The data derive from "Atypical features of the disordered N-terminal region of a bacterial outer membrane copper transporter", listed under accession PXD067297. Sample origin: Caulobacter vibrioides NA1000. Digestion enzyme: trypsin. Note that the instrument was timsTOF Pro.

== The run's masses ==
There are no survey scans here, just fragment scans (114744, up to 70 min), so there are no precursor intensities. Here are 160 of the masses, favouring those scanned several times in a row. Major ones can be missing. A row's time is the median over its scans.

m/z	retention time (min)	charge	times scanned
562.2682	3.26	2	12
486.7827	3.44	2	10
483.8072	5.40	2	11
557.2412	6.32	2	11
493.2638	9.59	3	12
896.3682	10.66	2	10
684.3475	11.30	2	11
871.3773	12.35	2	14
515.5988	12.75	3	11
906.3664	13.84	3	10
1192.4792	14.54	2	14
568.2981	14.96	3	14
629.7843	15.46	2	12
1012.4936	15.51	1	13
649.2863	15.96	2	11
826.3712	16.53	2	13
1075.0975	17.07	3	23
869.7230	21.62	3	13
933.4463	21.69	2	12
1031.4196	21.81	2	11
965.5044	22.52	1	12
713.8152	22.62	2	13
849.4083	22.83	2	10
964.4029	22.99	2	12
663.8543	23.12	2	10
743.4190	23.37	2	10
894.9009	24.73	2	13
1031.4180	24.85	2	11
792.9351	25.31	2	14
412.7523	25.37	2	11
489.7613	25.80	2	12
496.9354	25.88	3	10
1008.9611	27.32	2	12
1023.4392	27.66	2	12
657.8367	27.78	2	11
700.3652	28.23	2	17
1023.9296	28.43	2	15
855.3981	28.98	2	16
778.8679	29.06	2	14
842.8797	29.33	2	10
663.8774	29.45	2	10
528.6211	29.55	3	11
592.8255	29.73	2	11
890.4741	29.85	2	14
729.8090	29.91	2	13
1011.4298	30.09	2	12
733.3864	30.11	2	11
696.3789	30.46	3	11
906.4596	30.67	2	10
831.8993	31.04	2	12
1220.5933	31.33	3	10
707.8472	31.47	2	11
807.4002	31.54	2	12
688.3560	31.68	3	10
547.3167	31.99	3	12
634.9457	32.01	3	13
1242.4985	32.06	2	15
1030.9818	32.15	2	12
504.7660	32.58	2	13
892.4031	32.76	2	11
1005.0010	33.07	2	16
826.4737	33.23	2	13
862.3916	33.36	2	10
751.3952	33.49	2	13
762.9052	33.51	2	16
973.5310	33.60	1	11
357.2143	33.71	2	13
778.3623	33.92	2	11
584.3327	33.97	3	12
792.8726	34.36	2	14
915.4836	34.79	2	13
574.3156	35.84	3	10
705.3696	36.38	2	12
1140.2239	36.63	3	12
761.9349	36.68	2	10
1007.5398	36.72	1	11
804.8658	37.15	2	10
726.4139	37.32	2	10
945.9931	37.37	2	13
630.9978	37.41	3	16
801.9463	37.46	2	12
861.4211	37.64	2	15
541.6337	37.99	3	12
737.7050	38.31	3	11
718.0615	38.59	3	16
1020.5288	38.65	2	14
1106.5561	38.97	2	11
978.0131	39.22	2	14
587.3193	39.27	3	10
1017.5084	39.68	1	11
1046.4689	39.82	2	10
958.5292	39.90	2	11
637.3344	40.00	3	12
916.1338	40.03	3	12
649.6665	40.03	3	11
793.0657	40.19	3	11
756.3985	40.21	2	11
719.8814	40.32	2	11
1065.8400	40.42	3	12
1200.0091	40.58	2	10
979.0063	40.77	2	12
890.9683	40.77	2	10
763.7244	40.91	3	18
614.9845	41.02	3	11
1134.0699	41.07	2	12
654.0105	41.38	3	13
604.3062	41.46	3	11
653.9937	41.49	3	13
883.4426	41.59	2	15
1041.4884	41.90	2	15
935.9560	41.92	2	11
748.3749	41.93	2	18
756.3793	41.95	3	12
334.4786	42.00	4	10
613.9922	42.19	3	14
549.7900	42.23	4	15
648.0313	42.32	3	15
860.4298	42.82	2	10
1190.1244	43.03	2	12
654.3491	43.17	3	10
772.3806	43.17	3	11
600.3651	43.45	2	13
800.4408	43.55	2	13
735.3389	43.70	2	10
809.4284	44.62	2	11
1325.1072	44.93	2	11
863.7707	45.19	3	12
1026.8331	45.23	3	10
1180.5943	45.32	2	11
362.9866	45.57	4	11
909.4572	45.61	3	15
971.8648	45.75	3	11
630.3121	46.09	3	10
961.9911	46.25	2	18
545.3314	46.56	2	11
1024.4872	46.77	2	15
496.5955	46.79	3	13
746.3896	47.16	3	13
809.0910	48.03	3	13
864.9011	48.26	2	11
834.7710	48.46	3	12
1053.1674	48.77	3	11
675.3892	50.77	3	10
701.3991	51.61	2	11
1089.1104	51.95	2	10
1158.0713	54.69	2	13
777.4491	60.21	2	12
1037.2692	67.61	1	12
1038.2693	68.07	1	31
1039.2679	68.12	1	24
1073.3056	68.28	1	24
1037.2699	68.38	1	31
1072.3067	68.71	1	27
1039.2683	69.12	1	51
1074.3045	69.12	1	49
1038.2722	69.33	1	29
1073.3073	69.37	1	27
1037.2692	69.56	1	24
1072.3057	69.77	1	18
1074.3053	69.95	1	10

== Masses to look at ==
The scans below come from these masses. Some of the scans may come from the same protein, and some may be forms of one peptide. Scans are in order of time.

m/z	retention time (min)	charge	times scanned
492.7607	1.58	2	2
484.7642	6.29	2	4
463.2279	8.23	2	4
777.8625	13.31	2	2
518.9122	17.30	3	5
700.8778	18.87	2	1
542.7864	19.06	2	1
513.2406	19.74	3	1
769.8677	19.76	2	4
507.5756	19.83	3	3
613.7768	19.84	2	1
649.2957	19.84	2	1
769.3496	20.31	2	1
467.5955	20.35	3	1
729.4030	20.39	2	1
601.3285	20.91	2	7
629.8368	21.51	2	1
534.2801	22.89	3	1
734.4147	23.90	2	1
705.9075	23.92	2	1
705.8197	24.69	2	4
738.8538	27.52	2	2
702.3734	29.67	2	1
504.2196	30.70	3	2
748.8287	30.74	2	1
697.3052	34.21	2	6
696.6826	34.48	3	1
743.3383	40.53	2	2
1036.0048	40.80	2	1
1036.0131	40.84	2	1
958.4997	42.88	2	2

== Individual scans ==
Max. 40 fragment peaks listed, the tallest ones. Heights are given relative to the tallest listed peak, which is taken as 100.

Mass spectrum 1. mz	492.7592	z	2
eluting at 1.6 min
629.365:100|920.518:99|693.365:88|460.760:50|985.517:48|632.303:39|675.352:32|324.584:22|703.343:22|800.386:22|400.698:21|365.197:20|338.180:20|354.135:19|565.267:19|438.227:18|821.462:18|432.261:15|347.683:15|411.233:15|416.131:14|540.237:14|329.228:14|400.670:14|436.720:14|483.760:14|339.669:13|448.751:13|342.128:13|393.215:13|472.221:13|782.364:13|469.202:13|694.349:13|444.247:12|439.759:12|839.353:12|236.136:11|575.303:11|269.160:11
Fragment ions: 393.215 = y3, 565.267 = y5, 693.365 = y6, 821.462 = y7, 411.233 = y7^2, 444.247 = y4-CH4SO, 629.365 = y6-CH4SO, 675.352 = y6-H2O, 338.180 = y6-H2O^2, 483.760 = p-H2O^2
Top hit: YKKGDM(ox)VK
Posterior probability: 90%
Alternative assignments: n/a
Protein: 30S ribosomal protein S1 (CCNA_03702, A0A0H3CCW5)

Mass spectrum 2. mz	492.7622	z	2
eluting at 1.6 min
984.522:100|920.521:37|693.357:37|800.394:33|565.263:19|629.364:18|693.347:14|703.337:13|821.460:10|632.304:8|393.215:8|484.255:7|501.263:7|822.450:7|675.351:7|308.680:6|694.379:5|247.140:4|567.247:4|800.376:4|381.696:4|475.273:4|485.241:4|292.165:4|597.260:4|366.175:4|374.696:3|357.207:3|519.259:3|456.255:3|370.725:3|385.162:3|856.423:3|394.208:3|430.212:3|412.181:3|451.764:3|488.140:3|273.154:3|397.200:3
Same precursor as scan 1 and at about the same time. Shared peaks include that scan's y3, y5, y6 and y7.
Fragment ions: 393.215 = y3, 565.263 = y5, 693.357 = y6, 821.460 = y7, 292.165 = b2, 501.263 = y5-CH4SO, 629.364 = y6-CH4SO, 675.351 = y6-H2O, 984.522 = p
Top hit: YKKGDM(ox)VK
Posterior probability: 99%
Alternative assignments: n/a
Protein: 30S ribosomal protein S1 (CCNA_03702, A0A0H3CCW5)

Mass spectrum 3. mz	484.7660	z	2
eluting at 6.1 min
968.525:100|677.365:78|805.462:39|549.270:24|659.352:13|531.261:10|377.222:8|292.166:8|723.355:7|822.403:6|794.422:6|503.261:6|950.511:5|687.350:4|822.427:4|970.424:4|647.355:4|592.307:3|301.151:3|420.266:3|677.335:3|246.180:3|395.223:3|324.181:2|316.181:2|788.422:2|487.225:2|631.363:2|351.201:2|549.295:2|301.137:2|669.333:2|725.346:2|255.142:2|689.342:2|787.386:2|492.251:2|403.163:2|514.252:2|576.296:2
Relative to scan 1, this peptide measures about 15.99 Da lighter. Moved by the same mass: scan 1's y3 to 377.222, y5 to 549.270, y6 to 677.365, y7 to 805.462.
Fragment ions: 246.180 = y2, 377.222 = y3, 492.251 = y4, 549.270 = y5, 677.365 = y6, 805.462 = y7, 292.166 = b2, 420.266 = b3, 592.307 = b5, 723.355 = b6, 822.427 = b7, 531.261 = y5-H2O, 659.352 = y6-H2O, 788.422 = y7-NH3, 794.422 = a7, 968.525 = p, 301.151 = int. KGD, 403.163 = int. GDMV
Top hit: YKKGDMVK
Posterior probability: 99%
Alternative assignments: n/a
Protein: 30S ribosomal protein S1 (CCNA_03702, A0A0H3CCW5)

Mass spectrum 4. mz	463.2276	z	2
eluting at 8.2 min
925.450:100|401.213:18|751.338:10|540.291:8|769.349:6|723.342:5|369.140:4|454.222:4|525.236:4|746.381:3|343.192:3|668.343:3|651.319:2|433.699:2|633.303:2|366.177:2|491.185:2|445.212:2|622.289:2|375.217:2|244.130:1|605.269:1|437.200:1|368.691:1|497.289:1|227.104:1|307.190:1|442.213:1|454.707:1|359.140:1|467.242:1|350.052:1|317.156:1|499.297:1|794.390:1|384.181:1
Fragment ions: 401.213 = y3, 343.192 = y5^2, 369.140 = b3, 525.236 = b4, 622.289 = b5, 751.338 = b6, 384.181 = y3-NH3, 540.291 = y4-NH3, 668.343 = y5-NH3, 605.269 = b5-NH3, 723.342 = a6, 454.222 = p-H2O^2, 454.707 = p-NH3^2, 925.450 = p
Top hit: (pyro)-QEQRPER
Posterior probability: 99%
Alternative assignments: n/a
Protein: 30S ribosomal protein S1 (CCNA_03702, A0A0H3CCW5)

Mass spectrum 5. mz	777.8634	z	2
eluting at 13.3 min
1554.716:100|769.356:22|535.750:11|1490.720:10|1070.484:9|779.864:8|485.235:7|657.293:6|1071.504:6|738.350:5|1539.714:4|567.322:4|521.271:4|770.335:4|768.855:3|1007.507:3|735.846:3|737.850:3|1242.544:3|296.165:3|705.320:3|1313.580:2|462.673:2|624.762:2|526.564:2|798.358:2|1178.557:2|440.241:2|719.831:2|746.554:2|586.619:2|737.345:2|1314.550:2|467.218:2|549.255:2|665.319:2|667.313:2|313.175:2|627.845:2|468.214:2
Fragment ions: 567.322 = y4, 1070.484 = y9, 535.750 = y9^2, 1242.544 = y11, 1313.580 = y12, 657.293 = y12^2, 485.235 = b5, 665.319 = y5-NH3, 705.320 = y13-NH3^2, 768.855 = p-H2O^2, 769.356 = p-NH3^2, 1554.716 = p
Top hit: QLAGDPM(ox)SGDTYRK
Posterior probability: 90%
Alternative assignments: n/a
Protein: 30S ribosomal protein S1 (CCNA_03702, A0A0H3CCW5)

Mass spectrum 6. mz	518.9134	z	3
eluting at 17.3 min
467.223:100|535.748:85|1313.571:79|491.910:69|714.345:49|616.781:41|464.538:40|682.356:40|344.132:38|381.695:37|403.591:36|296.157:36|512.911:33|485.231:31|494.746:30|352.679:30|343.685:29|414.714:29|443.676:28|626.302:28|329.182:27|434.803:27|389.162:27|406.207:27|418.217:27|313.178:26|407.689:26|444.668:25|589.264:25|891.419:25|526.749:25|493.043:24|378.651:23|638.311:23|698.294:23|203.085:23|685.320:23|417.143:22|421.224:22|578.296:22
The same neutral mass as scan 5, in a different charge state, but 4 min later. Shared peaks include scan 5's b5, y9^2 and y12.
Fragment ions: 682.356 = y5, 535.748 = y9^2, 1313.571 = y12, 485.231 = b5, 526.749 = y9-H2O^2, 296.157 = b3-NH3, 467.223 = b5-H2O, 512.911 = p-H2O^3, 417.143 = int. GDPM(ox)
Top hit: QLAGDPM(ox)SGDTYRK
Posterior probability: 60%
Alternative assignments: another sequence or form, 40%
Protein: 30S ribosomal protein S1 (CCNA_03702, A0A0H3CCW5), if the peptide is right

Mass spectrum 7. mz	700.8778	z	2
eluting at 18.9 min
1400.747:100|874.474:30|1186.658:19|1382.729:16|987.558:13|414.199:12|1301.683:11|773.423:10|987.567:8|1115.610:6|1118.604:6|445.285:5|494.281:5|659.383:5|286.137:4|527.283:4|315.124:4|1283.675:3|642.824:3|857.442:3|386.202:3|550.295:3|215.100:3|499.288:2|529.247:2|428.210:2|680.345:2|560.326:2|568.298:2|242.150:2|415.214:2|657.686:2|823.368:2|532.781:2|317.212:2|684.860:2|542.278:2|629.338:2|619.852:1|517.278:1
Fragment ions: 445.285 = y4, 560.326 = y5, 659.383 = y6, 773.423 = y7, 874.474 = y8, 987.558 = y9, 494.281 = y9^2, 1115.610 = y10, 1186.658 = y11, 1301.683 = y12, 215.100 = b2, 286.137 = b3, 414.199 = b4, 527.283 = b5, 857.442 = y8-NH3, 1283.675 = y12-H2O, 642.824 = y12-NH3^2, 386.202 = a4, 499.288 = a5, 1400.747 = p, 242.150 = int. QI
Top hit: VDAQITNVDKAAR
Posterior probability: 99%
Alternative assignments: n/a
Protein: 30S ribosomal protein S1 (CCNA_03702, A0A0H3CCW5)

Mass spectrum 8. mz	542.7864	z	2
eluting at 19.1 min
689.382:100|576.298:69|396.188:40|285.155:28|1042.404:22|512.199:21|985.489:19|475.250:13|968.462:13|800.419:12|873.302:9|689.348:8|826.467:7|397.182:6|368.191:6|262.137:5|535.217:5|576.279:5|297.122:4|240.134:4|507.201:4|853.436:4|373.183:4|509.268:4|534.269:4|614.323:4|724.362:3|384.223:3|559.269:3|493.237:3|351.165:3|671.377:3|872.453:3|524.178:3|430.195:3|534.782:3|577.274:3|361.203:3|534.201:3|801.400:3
Fragment ions: 262.137 = y2, 475.250 = y4, 576.298 = y5, 689.382 = y6, 985.489 = y9, 396.188 = b4, 509.268 = b5, 724.362 = b7, 559.269 = y5-NH3, 671.377 = y6-H2O, 800.419 = y7-NH3, 968.462 = y9-NH3, 240.134 = a3, 368.191 = a4, 534.269 = p-NH3^2, 430.195 = int. TNVD
Top hit: VD(-h2o)AQITNVDK
Posterior probability: 85%
Alternative assignments: another sequence or form, 15%
Protein: 30S ribosomal protein S1 (CCNA_03702, A0A0H3CCW5)

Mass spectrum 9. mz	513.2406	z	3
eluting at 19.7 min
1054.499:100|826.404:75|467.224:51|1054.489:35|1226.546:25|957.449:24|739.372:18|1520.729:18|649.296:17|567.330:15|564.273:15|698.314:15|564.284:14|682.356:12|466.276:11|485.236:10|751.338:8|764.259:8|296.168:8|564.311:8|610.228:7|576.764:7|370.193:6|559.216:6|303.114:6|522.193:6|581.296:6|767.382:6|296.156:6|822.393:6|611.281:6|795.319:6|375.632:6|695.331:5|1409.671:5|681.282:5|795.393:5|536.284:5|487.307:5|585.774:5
Fragment ions: 466.276 = y3, 567.330 = y4, 682.356 = y5, 739.372 = y6, 370.193 = y6^2, 826.404 = y7, 296.156 = b3
Top hit: (pyro)-QLAGDPM(ox)SGDTYRK
Posterior probability: 90%
Alternative assignments: n/a
Protein: 30S ribosomal protein S1 (CCNA_03702, A0A0H3CCW5)

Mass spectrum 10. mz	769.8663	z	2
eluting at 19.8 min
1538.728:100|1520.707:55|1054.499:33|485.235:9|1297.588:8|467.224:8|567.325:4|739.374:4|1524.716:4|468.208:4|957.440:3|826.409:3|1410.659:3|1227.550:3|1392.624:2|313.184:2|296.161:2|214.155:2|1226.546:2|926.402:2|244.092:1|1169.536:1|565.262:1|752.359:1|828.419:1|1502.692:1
Relative to scan 5, the neutral mass is about 15.99 Da lighter. The peaks in common include scan 5's b5 and y4. Moved by the same mass: that scan's y9 to 1054.499, y11 to 1226.546, y12 to 1297.588.
Fragment ions: 567.325 = y4, 739.374 = y6, 826.409 = y7, 957.440 = y8, 1054.499 = y9, 1169.536 = y10, 1226.546 = y11, 1297.588 = y12, 1410.659 = y13, 313.184 = b3, 485.235 = b5, 1392.624 = b13, 296.161 = b3-NH3, 467.224 = b5-H2O, 468.208 = b5-NH3, 565.262 = b6-NH3, 214.155 = a2, 1538.728 = p, 244.092 = int. AGD
Top hit: QLAGDPMSGDTYRK
Posterior probability: 99%
Alternative assignments: n/a
Protein: 30S ribosomal protein S1 (CCNA_03702, A0A0H3CCW5)

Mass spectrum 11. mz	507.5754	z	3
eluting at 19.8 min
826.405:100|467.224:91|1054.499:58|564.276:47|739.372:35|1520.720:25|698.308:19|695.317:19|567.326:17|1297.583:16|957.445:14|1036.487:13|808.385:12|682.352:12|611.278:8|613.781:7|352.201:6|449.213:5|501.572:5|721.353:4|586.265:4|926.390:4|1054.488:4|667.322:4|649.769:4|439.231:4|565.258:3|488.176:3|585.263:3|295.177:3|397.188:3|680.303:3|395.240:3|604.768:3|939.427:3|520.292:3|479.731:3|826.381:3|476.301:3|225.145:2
Fragment ions: nothing assigned
Top hit: no peptide assigned

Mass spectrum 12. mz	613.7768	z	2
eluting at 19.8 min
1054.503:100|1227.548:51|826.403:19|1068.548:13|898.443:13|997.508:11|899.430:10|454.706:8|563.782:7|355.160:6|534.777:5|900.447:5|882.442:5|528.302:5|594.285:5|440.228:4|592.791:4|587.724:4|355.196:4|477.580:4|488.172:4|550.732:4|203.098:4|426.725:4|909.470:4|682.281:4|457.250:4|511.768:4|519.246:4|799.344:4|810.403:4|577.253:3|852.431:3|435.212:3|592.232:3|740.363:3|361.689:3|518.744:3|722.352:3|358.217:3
Fragment ions: nothing assigned
Top hit: not identified

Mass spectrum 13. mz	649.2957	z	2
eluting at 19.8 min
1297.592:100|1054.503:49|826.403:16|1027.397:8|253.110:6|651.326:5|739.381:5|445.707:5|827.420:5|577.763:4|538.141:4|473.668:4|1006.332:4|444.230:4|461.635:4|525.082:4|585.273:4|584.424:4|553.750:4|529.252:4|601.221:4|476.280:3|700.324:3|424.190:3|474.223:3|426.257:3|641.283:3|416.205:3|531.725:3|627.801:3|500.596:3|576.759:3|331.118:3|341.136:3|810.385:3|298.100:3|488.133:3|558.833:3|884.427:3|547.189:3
Relative to scan 10, the neutral mass is about 241.14 Da lighter. The peaks in common include that scan's y6, y7 and y9.
Fragment ions: 739.381 = y6, 826.403 = y7, 1054.503 = y9, 585.273 = y10^2, 576.759 = y10-NH3^2, 1297.592 = p
Top hit: AGDPMSGDTYRK
Posterior probability: 70%
Alternative assignments: another sequence or form, 30%
Protein: 30S ribosomal protein S1 (CCNA_03702, A0A0H3CCW5), if the peptide is right

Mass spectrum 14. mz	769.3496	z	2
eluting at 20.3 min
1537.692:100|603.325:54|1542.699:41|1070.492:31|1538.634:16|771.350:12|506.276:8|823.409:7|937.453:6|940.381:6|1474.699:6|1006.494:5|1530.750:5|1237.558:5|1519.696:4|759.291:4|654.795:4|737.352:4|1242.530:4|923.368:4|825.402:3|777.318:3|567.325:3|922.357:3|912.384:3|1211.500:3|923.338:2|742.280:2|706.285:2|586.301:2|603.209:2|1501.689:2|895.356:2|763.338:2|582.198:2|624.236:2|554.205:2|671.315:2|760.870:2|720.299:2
Relative to scan 5, the neutral mass is about 17.03 Da lighter. The peaks in common include scan 5's y4, y9 and y11.
Fragment ions: 567.325 = y4, 1070.492 = y9, 1242.530 = y11, 1006.494 = y9-CH4SO, 737.352 = p-CH4SO^2, 1537.692 = p
Top hit: (pyro)-QLAGDPM(ox)SGDTYRK
Posterior probability: 60%
Alternative assignments: another sequence or form, 40%
Protein: 30S ribosomal protein S1 (CCNA_03702, A0A0H3CCW5), if the peptide is right

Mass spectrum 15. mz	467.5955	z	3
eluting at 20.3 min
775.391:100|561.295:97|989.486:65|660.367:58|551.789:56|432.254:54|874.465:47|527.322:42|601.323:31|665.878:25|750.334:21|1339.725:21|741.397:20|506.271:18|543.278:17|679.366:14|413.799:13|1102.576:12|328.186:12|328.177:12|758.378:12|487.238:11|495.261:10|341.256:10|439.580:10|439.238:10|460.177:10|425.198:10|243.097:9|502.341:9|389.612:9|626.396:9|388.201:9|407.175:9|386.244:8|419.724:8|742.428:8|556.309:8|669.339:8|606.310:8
Fragment ions: 432.254 = y3, 561.295 = y4, 660.367 = y5, 775.391 = y6, 388.201 = y6^2, 874.465 = y7, 989.486 = y8, 1102.576 = y9, 551.789 = y9^2, 601.323 = y10^2, 527.322 = b5, 626.396 = b6, 543.278 = y4-H2O, 758.378 = y6-NH3, 328.186 = int. VLD, 341.256 = int. KVL
Top hit: AKVLDVDVEKER
Posterior probability: 99%
Alternative assignments: n/a
Protein: 30S ribosomal protein S1 (CCNA_03702, A0A0H3CCW5)

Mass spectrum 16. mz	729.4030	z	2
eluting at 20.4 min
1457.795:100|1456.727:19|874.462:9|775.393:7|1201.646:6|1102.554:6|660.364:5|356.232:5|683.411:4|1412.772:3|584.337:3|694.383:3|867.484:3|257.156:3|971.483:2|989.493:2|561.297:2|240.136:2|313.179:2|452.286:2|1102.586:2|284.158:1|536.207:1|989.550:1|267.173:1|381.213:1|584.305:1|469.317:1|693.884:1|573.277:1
Compared with scan 15, this peptide measures about 57.03 Da heavier. Recurring here: scan 15's y4, y5, y6, y7, y8 and y9. Shifted by that mass: that scan's b5 to 584.337, b6 to 683.411.
Fragment ions: 561.297 = y4, 660.364 = y5, 775.393 = y6, 874.462 = y7, 989.493 = y8, 1102.586 = y9, 1201.646 = y10, 693.884 = y11^2, 257.156 = b2, 356.232 = b3, 469.317 = b4, 584.337 = b5, 683.411 = b6, 971.483 = y8-H2O, 240.136 = b2-NH3, 452.286 = b4-NH3, 1457.795 = p
Top hit: AK(cam)VLDVDVEKER
Posterior probability: 75%
Alternative assignments: another sequence or form, 25%
Protein: 30S ribosomal protein S1 (CCNA_03702, A0A0H3CCW5), if the peptide is right

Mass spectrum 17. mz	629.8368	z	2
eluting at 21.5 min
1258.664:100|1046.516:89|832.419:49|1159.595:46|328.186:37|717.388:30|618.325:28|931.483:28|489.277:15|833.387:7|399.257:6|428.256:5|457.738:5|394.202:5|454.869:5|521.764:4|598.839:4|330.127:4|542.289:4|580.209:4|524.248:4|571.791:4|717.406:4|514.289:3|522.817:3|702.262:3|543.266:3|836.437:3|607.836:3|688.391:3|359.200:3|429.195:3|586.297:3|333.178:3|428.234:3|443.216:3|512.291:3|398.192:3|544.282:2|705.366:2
Fragment ions: 489.277 = y3, 618.325 = y4, 717.388 = y5, 359.200 = y5^2, 832.419 = y6, 931.483 = y7, 1046.516 = y8, 1159.595 = y9, 328.186 = b3, 542.289 = b5, 457.738 = y7-NH3^2, 571.791 = y9-NH3^2, 514.289 = a5, 1258.664 = p, 330.127 = int. DVD, 443.216 = int. LDVD
Top hit: VLDVDVEK(cam)ER
Posterior probability: 70%
Alternative assignments: another sequence or form, 30%
Protein: 30S ribosomal protein S1 (CCNA_03702, A0A0H3CCW5), if the peptide is right

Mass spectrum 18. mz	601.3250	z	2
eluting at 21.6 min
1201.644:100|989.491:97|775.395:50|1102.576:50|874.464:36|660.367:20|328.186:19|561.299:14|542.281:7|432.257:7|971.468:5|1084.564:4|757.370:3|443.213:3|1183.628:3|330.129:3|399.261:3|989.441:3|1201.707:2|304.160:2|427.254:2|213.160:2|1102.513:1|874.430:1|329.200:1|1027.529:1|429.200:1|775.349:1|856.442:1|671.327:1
Relative to scan 15, the neutral mass is about 199.13 Da lighter. The peaks in common include that scan's y3, y4, y5, y6, y7, y8 and y9. Moved by the same mass: that scan's b5 to 328.186 (b3 here).
Fragment ions: 304.160 = y2, 432.257 = y3, 561.299 = y4, 660.367 = y5, 775.395 = y6, 874.464 = y7, 989.491 = y8, 1102.576 = y9, 213.160 = b2, 328.186 = b3, 427.254 = b4, 542.281 = b5, 1027.529 = b9, 1084.564 = y9-H2O, 399.261 = a4, 1201.644 = p, 330.129 = int. DVD, 429.200 = int. DVDV, 443.213 = int. LDVD
Top hit: VLDVDVEKER
Posterior probability: 99%
Alternative assignments: n/a
Protein: 30S ribosomal protein S1 (CCNA_03702, A0A0H3CCW5)

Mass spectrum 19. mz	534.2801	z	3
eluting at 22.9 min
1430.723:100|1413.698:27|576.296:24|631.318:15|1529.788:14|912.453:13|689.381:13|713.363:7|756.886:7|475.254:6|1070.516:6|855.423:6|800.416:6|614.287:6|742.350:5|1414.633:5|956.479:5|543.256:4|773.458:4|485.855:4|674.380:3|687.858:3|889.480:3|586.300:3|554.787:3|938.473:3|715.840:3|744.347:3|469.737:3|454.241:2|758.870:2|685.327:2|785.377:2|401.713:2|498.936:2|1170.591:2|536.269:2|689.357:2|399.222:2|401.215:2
Relative to scan 8, the neutral mass is about 516.26 Da heavier. Recurring here: that scan's y4, y5 and y6. Moved by the same mass: scan 8's b4 to 912.453 (b9 here).
Fragment ions: 475.254 = y4, 576.296 = y5, 689.381 = y6, 1430.723 = y13, 1529.788 = y14, 713.363 = b7, 912.453 = b9, 800.416 = y7-NH3, 1413.698 = y13-NH3, 756.886 = y14-NH3^2, 554.787 = b11-H2O^2
Top hit: AVGDRVDAQITNVDK
Posterior probability: 90%
Alternative assignments: n/a
Protein: 30S ribosomal protein S1 (CCNA_03702, A0A0H3CCW5)

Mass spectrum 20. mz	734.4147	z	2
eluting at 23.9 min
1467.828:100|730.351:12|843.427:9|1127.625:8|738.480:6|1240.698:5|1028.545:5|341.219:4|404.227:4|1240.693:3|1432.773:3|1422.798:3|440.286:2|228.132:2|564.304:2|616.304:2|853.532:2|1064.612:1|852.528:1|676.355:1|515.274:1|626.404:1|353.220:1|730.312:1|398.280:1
Fragment ions: 404.227 = y3, 616.304 = y5, 730.351 = y6, 843.427 = y7, 1028.545 = y8, 1127.625 = y9, 564.304 = y9^2, 1240.698 = y10, 228.132 = b2, 341.219 = b3, 440.286 = b4, 738.480 = b6, 852.528 = b7, 1064.612 = b9, 1467.828 = p
Top hit: VQIVK(cam)INPDTQR
Posterior probability: 90%
Alternative assignments: n/a
Protein: 30S ribosomal protein S1 (CCNA_03702, A0A0H3CCW5)

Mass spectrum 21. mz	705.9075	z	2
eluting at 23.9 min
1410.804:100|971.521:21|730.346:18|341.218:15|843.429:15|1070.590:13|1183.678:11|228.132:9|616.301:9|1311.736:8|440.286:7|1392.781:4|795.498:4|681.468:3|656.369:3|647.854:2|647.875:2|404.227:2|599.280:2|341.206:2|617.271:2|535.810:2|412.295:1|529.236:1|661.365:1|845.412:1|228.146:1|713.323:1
Compared with scan 20, this peptide measures about 57.01 Da lighter. The peaks in common include scan 20's b2, b3, b4, y3, y5, y6 and y7. Shifted by that mass: that scan's b6 to 681.468, b7 to 795.498, y8 to 971.521, y9 to 1070.590, y10 to 1183.678.
Fragment ions: 404.227 = y3, 616.301 = y5, 730.346 = y6, 843.429 = y7, 971.521 = y8, 1070.590 = y9, 1183.678 = y10, 1311.736 = y11, 656.369 = y11^2, 228.132 = b2, 341.218 = b3, 440.286 = b4, 681.468 = b6, 795.498 = b7, 599.280 = y5-NH3, 713.323 = y6-NH3, 647.854 = y11-NH3^2, 1410.804 = p
Top hit: VQIVKINPDTQR
Posterior probability: 99%
Alternative assignments: n/a
Protein: 30S ribosomal protein S1 (CCNA_03702, A0A0H3CCW5)

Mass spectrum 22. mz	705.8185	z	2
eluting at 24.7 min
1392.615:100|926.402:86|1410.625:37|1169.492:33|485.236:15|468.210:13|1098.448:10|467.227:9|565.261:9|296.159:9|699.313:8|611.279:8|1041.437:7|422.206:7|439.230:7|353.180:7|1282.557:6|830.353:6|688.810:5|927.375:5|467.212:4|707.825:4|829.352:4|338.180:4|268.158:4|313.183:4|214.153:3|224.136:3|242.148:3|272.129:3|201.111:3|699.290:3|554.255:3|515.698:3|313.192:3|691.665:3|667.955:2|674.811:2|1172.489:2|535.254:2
Compared with scan 10, this peptide measures about 128.10 Da lighter. Shared peaks include that scan's b3 and b5. Moved by the same mass: that scan's y4 to 439.230 (y3 here), y6 to 611.279 (y5 here), y8 to 829.352 (y7 here), y9 to 926.402 (y8 here), y10 to 1041.437 (y9 here).
Fragment ions: 338.180 = y2, 439.230 = y3, 554.255 = y4, 611.279 = y5, 829.352 = y7, 926.402 = y8, 1041.437 = y9, 1098.448 = y10, 1169.492 = y11, 1282.557 = y12, 242.148 = b2, 313.183 = b3, 485.236 = b5, 422.206 = y3-NH3, 224.136 = b2-H2O, 296.159 = b3-NH3, 353.180 = b4-NH3, 467.227 = b5-H2O, 468.210 = b5-NH3, 565.261 = b6-NH3, 214.153 = a2, 1410.625 = p
Top hit: QLAGDPMSGDTYR
Posterior probability: 99%
Alternative assignments: n/a
Protein: 30S ribosomal protein S1 (CCNA_03702, A0A0H3CCW5)

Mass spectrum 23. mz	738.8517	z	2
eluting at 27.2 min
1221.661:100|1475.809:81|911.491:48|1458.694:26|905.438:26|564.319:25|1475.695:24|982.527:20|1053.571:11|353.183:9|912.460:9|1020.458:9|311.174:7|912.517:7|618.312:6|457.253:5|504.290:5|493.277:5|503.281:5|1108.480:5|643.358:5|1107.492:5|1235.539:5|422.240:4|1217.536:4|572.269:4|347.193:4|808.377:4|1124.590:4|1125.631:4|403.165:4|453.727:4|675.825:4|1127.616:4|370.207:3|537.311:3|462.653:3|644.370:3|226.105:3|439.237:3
Fragment ions: 347.193 = y3, 503.281 = y5, 618.312 = y6, 808.377 = y7, 905.438 = y8, 1020.458 = y9, 1107.492 = y10, 1235.539 = y11, 370.207 = b3, 572.269 = b5, 1217.536 = y11-H2O, 353.183 = b3-NH3, 439.237 = b4-H2O
Top hit: QLQSDPW(kyn)DGVEAK
Posterior probability: 90%
Alternative assignments: n/a
Protein: 30S ribosomal protein S1 (CCNA_03702, A0A0H3CCW5)

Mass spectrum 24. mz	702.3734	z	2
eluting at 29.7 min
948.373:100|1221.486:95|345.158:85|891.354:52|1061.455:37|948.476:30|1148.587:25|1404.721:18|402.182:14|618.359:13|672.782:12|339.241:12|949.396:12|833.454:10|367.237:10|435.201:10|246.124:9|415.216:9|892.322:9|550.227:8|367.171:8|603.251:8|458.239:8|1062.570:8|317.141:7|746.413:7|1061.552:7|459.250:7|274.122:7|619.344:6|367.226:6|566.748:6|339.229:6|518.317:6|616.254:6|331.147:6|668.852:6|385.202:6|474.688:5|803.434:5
Fragment ions: 618.359 = y6, 746.413 = y7, 833.454 = y8, 948.476 = y9, 1061.552 = y10, 1148.587 = y11
Top hit: GVVSIDSQTGALTR
Posterior probability: 90%
Alternative assignments: n/a
Protein: Glucosylceramidase (CCNA_01833, A0A0H3C8X1)
Probable co-eluting peptide: AIC(cam)IGPEDDMER [z=2] - 345.158 = b3, 435.201 = y3, 458.239 = b4, 550.227 = y4, 891.354 = y7, 948.373 = y8, 1061.455 = y9, 1221.486 = y10

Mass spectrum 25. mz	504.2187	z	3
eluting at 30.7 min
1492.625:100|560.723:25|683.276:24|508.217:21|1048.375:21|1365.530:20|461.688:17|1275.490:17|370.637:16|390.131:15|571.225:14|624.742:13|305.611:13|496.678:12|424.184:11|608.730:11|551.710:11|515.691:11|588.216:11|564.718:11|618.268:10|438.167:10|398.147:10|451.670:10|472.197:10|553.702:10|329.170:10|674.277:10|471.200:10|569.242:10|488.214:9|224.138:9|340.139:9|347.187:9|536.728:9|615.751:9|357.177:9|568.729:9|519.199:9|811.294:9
Fragment ions: nothing assigned
Top hit: no peptide assigned

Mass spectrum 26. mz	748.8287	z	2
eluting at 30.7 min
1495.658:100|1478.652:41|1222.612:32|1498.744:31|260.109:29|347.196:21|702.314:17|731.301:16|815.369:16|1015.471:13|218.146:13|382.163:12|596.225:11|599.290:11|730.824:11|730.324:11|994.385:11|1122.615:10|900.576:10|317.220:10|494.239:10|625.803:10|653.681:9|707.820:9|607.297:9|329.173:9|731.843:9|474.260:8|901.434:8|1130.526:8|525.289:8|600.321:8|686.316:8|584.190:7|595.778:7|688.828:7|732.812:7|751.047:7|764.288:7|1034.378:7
Fragment ions: 218.146 = y2, 347.196 = y3, 901.434 = y8, 596.225 = b5, 994.385 = b8, 1034.378 = b9-NH3
Top hit: QLQSDPWDGVEAK with an aluminium ion in place of three protons (+23.958 Da); the site is not settled
Posterior probability: 40%
Alternative assignments: another sequence or form, 60%
Protein: 30S ribosomal protein S1 (CCNA_03702, A0A0H3CCW5), if the peptide is right

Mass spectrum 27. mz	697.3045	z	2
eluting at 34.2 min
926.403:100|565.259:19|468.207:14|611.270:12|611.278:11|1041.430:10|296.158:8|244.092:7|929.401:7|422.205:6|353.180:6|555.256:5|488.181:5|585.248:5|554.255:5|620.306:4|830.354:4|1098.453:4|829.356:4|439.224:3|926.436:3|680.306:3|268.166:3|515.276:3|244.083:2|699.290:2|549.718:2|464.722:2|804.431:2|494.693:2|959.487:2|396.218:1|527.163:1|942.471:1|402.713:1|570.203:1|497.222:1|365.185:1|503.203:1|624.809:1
Compared with scan 22, this peptide measures about 17.03 Da lighter. Recurring here: that scan's y3, y4, y5, y7, y8, y9 and y10. Moved by the same mass: scan 22's b3 to 296.158, b5 to 468.207.
Fragment ions: 439.224 = y3, 554.255 = y4, 611.278 = y5, 829.356 = y7, 926.403 = y8, 1041.430 = y9, 1098.453 = y10, 585.248 = y11^2, 296.158 = b3, 353.180 = b4, 468.207 = b5, 565.259 = b6, 422.205 = y3-NH3, 680.306 = y6-H2O, 268.166 = a3, 244.092 = int. AGD, 488.181 = int. PMSGD, 830.354 = y7 isotope
Top hit: (pyro)-QLAGDPMSGDTYR
Posterior probability: 99%
Alternative assignments: n/a
Protein: 30S ribosomal protein S1 (CCNA_03702, A0A0H3CCW5)

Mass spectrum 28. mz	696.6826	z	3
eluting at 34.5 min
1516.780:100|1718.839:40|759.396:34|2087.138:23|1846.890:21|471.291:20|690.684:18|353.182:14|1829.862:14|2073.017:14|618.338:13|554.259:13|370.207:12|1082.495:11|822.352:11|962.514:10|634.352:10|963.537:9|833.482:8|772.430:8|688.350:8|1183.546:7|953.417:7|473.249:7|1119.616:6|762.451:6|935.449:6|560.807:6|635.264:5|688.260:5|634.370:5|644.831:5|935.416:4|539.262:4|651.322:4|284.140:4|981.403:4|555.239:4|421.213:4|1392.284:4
Relative to scan 23, this peptide measures about 611.34 Da heavier. The peaks in common include that scan's b3. Shifted by that mass: scan 23's y8 to 1516.780 (y14 here), y10 to 1718.839 (y16 here), y11 to 1846.890 (y17 here).
Fragment ions: 471.291 = y5, 634.352 = y6, 762.451 = y7, 833.482 = y8, 962.514 = y9, 1516.780 = y14, 1718.839 = y16, 1846.890 = y17, 370.207 = b3, 473.249 = y9-NH3^2, 1829.862 = y17-NH3, 353.182 = b3-NH3, 554.259 = b5-H2O, 555.239 = b5-NH3, 690.684 = p-H2O^3, 284.140 = int. PW
Top hit: QLQSDPWDGVEAKYPVGAK
Posterior probability: 90%
Alternative assignments: n/a
Protein: 30S ribosomal protein S1 (CCNA_03702, A0A0H3CCW5)

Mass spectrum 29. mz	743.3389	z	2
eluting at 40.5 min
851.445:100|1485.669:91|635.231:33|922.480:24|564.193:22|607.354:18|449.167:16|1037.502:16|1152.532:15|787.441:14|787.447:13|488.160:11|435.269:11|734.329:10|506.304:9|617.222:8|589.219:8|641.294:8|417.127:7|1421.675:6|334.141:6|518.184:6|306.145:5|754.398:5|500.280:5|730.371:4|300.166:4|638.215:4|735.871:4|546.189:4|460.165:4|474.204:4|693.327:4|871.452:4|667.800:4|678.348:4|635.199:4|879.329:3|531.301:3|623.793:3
Fragment ions: 435.269 = y3, 506.304 = y4, 607.354 = y5, 754.398 = y6, 851.445 = y7, 922.480 = y8, 1037.502 = y9, 1152.532 = y10, 641.294 = y11^2, 334.141 = b3, 449.167 = b4, 564.193 = b5, 635.231 = b6, 879.329 = b8, 787.447 = y7-CH4SO, 546.189 = b5-H2O, 617.222 = b6-H2O, 306.145 = a3, 734.329 = p-H2O^2, 1485.669 = p, 417.127 = int. GEDD
Top hit: FGEDDAPM(ox)TAFIR
Posterior probability: 99%
Alternative assignments: n/a
Protein: 30S ribosomal protein S1 (CCNA_03702, A0A0H3CCW5)

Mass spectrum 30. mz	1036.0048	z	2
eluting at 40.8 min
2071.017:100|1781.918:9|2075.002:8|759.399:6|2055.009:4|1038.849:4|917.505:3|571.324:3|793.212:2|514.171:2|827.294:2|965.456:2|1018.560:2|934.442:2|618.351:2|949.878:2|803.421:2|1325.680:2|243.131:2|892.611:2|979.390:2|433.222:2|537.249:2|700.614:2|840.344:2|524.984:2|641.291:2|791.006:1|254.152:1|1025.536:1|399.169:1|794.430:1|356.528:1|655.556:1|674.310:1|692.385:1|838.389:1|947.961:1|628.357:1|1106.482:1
Fragment ions: 838.389 = b7, 2071.017 = p
Top hit: (pyro)-QLQSDPWDGVEAKYPVGAK
Posterior probability: 60%
Alternative assignments: ELALEDFFLAYGQQDRR, 5%; another sequence or form, 35%
Protein: 30S ribosomal protein S1 (CCNA_03702, A0A0H3CCW5), if the peptide is right

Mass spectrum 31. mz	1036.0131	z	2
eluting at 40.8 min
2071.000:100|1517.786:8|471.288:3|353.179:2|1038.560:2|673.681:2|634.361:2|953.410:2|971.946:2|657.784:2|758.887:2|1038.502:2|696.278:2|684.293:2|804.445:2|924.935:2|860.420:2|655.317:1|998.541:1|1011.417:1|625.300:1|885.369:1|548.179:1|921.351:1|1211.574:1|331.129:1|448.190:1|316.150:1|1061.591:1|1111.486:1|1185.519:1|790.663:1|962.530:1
Fragment ions: 471.288 = y5, 962.530 = y9, 1061.591 = y10, 758.887 = y14^2, 353.179 = b3, 2071.000 = p
Top hit: (pyro)-QLQSDPWDGVEAKYPVGAK
Posterior probability: 90%
Alternative assignments: n/a
Protein: 30S ribosomal protein S1 (CCNA_03702, A0A0H3CCW5)

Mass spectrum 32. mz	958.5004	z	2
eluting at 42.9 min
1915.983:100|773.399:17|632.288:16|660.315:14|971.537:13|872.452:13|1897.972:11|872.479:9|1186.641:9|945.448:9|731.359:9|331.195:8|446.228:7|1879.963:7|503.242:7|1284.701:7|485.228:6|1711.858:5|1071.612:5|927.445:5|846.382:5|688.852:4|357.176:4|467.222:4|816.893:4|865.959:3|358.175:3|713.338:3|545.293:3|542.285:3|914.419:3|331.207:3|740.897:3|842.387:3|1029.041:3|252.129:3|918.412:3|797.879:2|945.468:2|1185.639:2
Fragment ions: 331.195 = y3, 446.228 = y4, 545.293 = y5, 660.315 = y6, 773.399 = y7, 872.479 = y8, 971.537 = y9, 1185.639 = y11, 1284.701 = y12, 503.242 = b5, 632.288 = b6, 731.359 = b7, 846.382 = b8, 945.448 = b9, 1711.858 = y16-H2O, 357.176 = b4-H2O, 485.228 = b5-H2O, 713.338 = b7-H2O, 927.445 = b9-H2O, 1915.983 = p
Top hit: VSTSQEVDVVVLDVDPSK
Posterior probability: 99%
Alternative assignments: n/a
Protein: 30S ribosomal protein S1 (CCNA_03702, A0A0H3CCW5)

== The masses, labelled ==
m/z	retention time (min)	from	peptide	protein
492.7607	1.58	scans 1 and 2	YKKGDM(ox)VK	30S ribosomal protein S1 (A0A0H3CCW5)
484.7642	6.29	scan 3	YKKGDMVK	30S ribosomal protein S1 (A0A0H3CCW5)
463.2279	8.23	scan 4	(pyro)-QEQRPER	30S ribosomal protein S1 (A0A0H3CCW5)
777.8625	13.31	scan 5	QLAGDPM(ox)SGDTYRK	30S ribosomal protein S1 (A0A0H3CCW5)
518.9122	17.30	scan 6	QLAGDPM(ox)SGDTYRK (uncertain)	30S ribosomal protein S1 (A0A0H3CCW5), if the peptide is right
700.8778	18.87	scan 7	VDAQITNVDKAAR	30S ribosomal protein S1 (A0A0H3CCW5)
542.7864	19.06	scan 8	VD(-h2o)AQITNVDK	30S ribosomal protein S1 (A0A0H3CCW5)
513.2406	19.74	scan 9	(pyro)-QLAGDPM(ox)SGDTYRK	30S ribosomal protein S1 (A0A0H3CCW5)
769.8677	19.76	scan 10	QLAGDPMSGDTYRK	30S ribosomal protein S1 (A0A0H3CCW5)
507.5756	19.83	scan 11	unknown	-
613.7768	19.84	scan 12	unknown	-
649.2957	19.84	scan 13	AGDPMSGDTYRK (uncertain)	30S ribosomal protein S1 (A0A0H3CCW5), if the peptide is right
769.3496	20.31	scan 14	(pyro)-QLAGDPM(ox)SGDTYRK (uncertain)	30S ribosomal protein S1 (A0A0H3CCW5), if the peptide is right
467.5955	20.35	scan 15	AKVLDVDVEKER	30S ribosomal protein S1 (A0A0H3CCW5)
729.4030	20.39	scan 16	AK(cam)VLDVDVEKER (uncertain)	30S ribosomal protein S1 (A0A0H3CCW5), if the peptide is right
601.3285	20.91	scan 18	VLDVDVEKER	30S ribosomal protein S1 (A0A0H3CCW5)
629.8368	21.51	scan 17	VLDVDVEK(cam)ER (uncertain)	30S ribosomal protein S1 (A0A0H3CCW5), if the peptide is right
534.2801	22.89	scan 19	AVGDRVDAQITNVDK	30S ribosomal protein S1 (A0A0H3CCW5)
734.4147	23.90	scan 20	VQIVK(cam)INPDTQR	30S ribosomal protein S1 (A0A0H3CCW5)
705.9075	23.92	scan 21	VQIVKINPDTQR	30S ribosomal protein S1 (A0A0H3CCW5)
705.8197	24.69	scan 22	QLAGDPMSGDTYR	30S ribosomal protein S1 (A0A0H3CCW5)
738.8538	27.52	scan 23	QLQSDPW(kyn)DGVEAK	30S ribosomal protein S1 (A0A0H3CCW5)
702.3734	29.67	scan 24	GVVSIDSQTGALTR	Glucosylceramidase (A0A0H3C8X1)
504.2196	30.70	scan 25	unknown	-
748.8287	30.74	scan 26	QLQSDPWDGVEAK plus an aluminium ion in place of three protons (+23.958 Da), site not determined (only a guess)	30S ribosomal protein S1 (A0A0H3CCW5), if the peptide is right
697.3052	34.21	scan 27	(pyro)-QLAGDPMSGDTYR	30S ribosomal protein S1 (A0A0H3CCW5)
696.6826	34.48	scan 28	QLQSDPWDGVEAKYPVGAK	30S ribosomal protein S1 (A0A0H3CCW5)
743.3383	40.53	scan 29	FGEDDAPM(ox)TAFIR	30S ribosomal protein S1 (A0A0H3CCW5)
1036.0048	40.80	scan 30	(pyro)-QLQSDPWDGVEAKYPVGAK (uncertain)	30S ribosomal protein S1 (A0A0H3CCW5), if the peptide is right
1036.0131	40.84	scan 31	(pyro)-QLQSDPWDGVEAKYPVGAK	30S ribosomal protein S1 (A0A0H3CCW5)
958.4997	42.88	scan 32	VSTSQEVDVVVLDVDPSK	30S ribosomal protein S1 (A0A0H3CCW5)

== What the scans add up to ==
- Scans 1, 2, 3, 4, 5, 7, 8, 9, 10, 15, 18, 19, 20, 21, 22, 23, 27, 28, 29, 31 and 32: 14 peptides of 30S ribosomal protein S1 (CCNA_03702, A0A0H3CCW5). These scans cover residues 253-264, 271-289, 332-349, 419-438, 445-458, 478-490, 499-505 and 507-524 of its 569 residues. Scans 6, 13, 14, 16, 17, 26 and 30 may belong here too.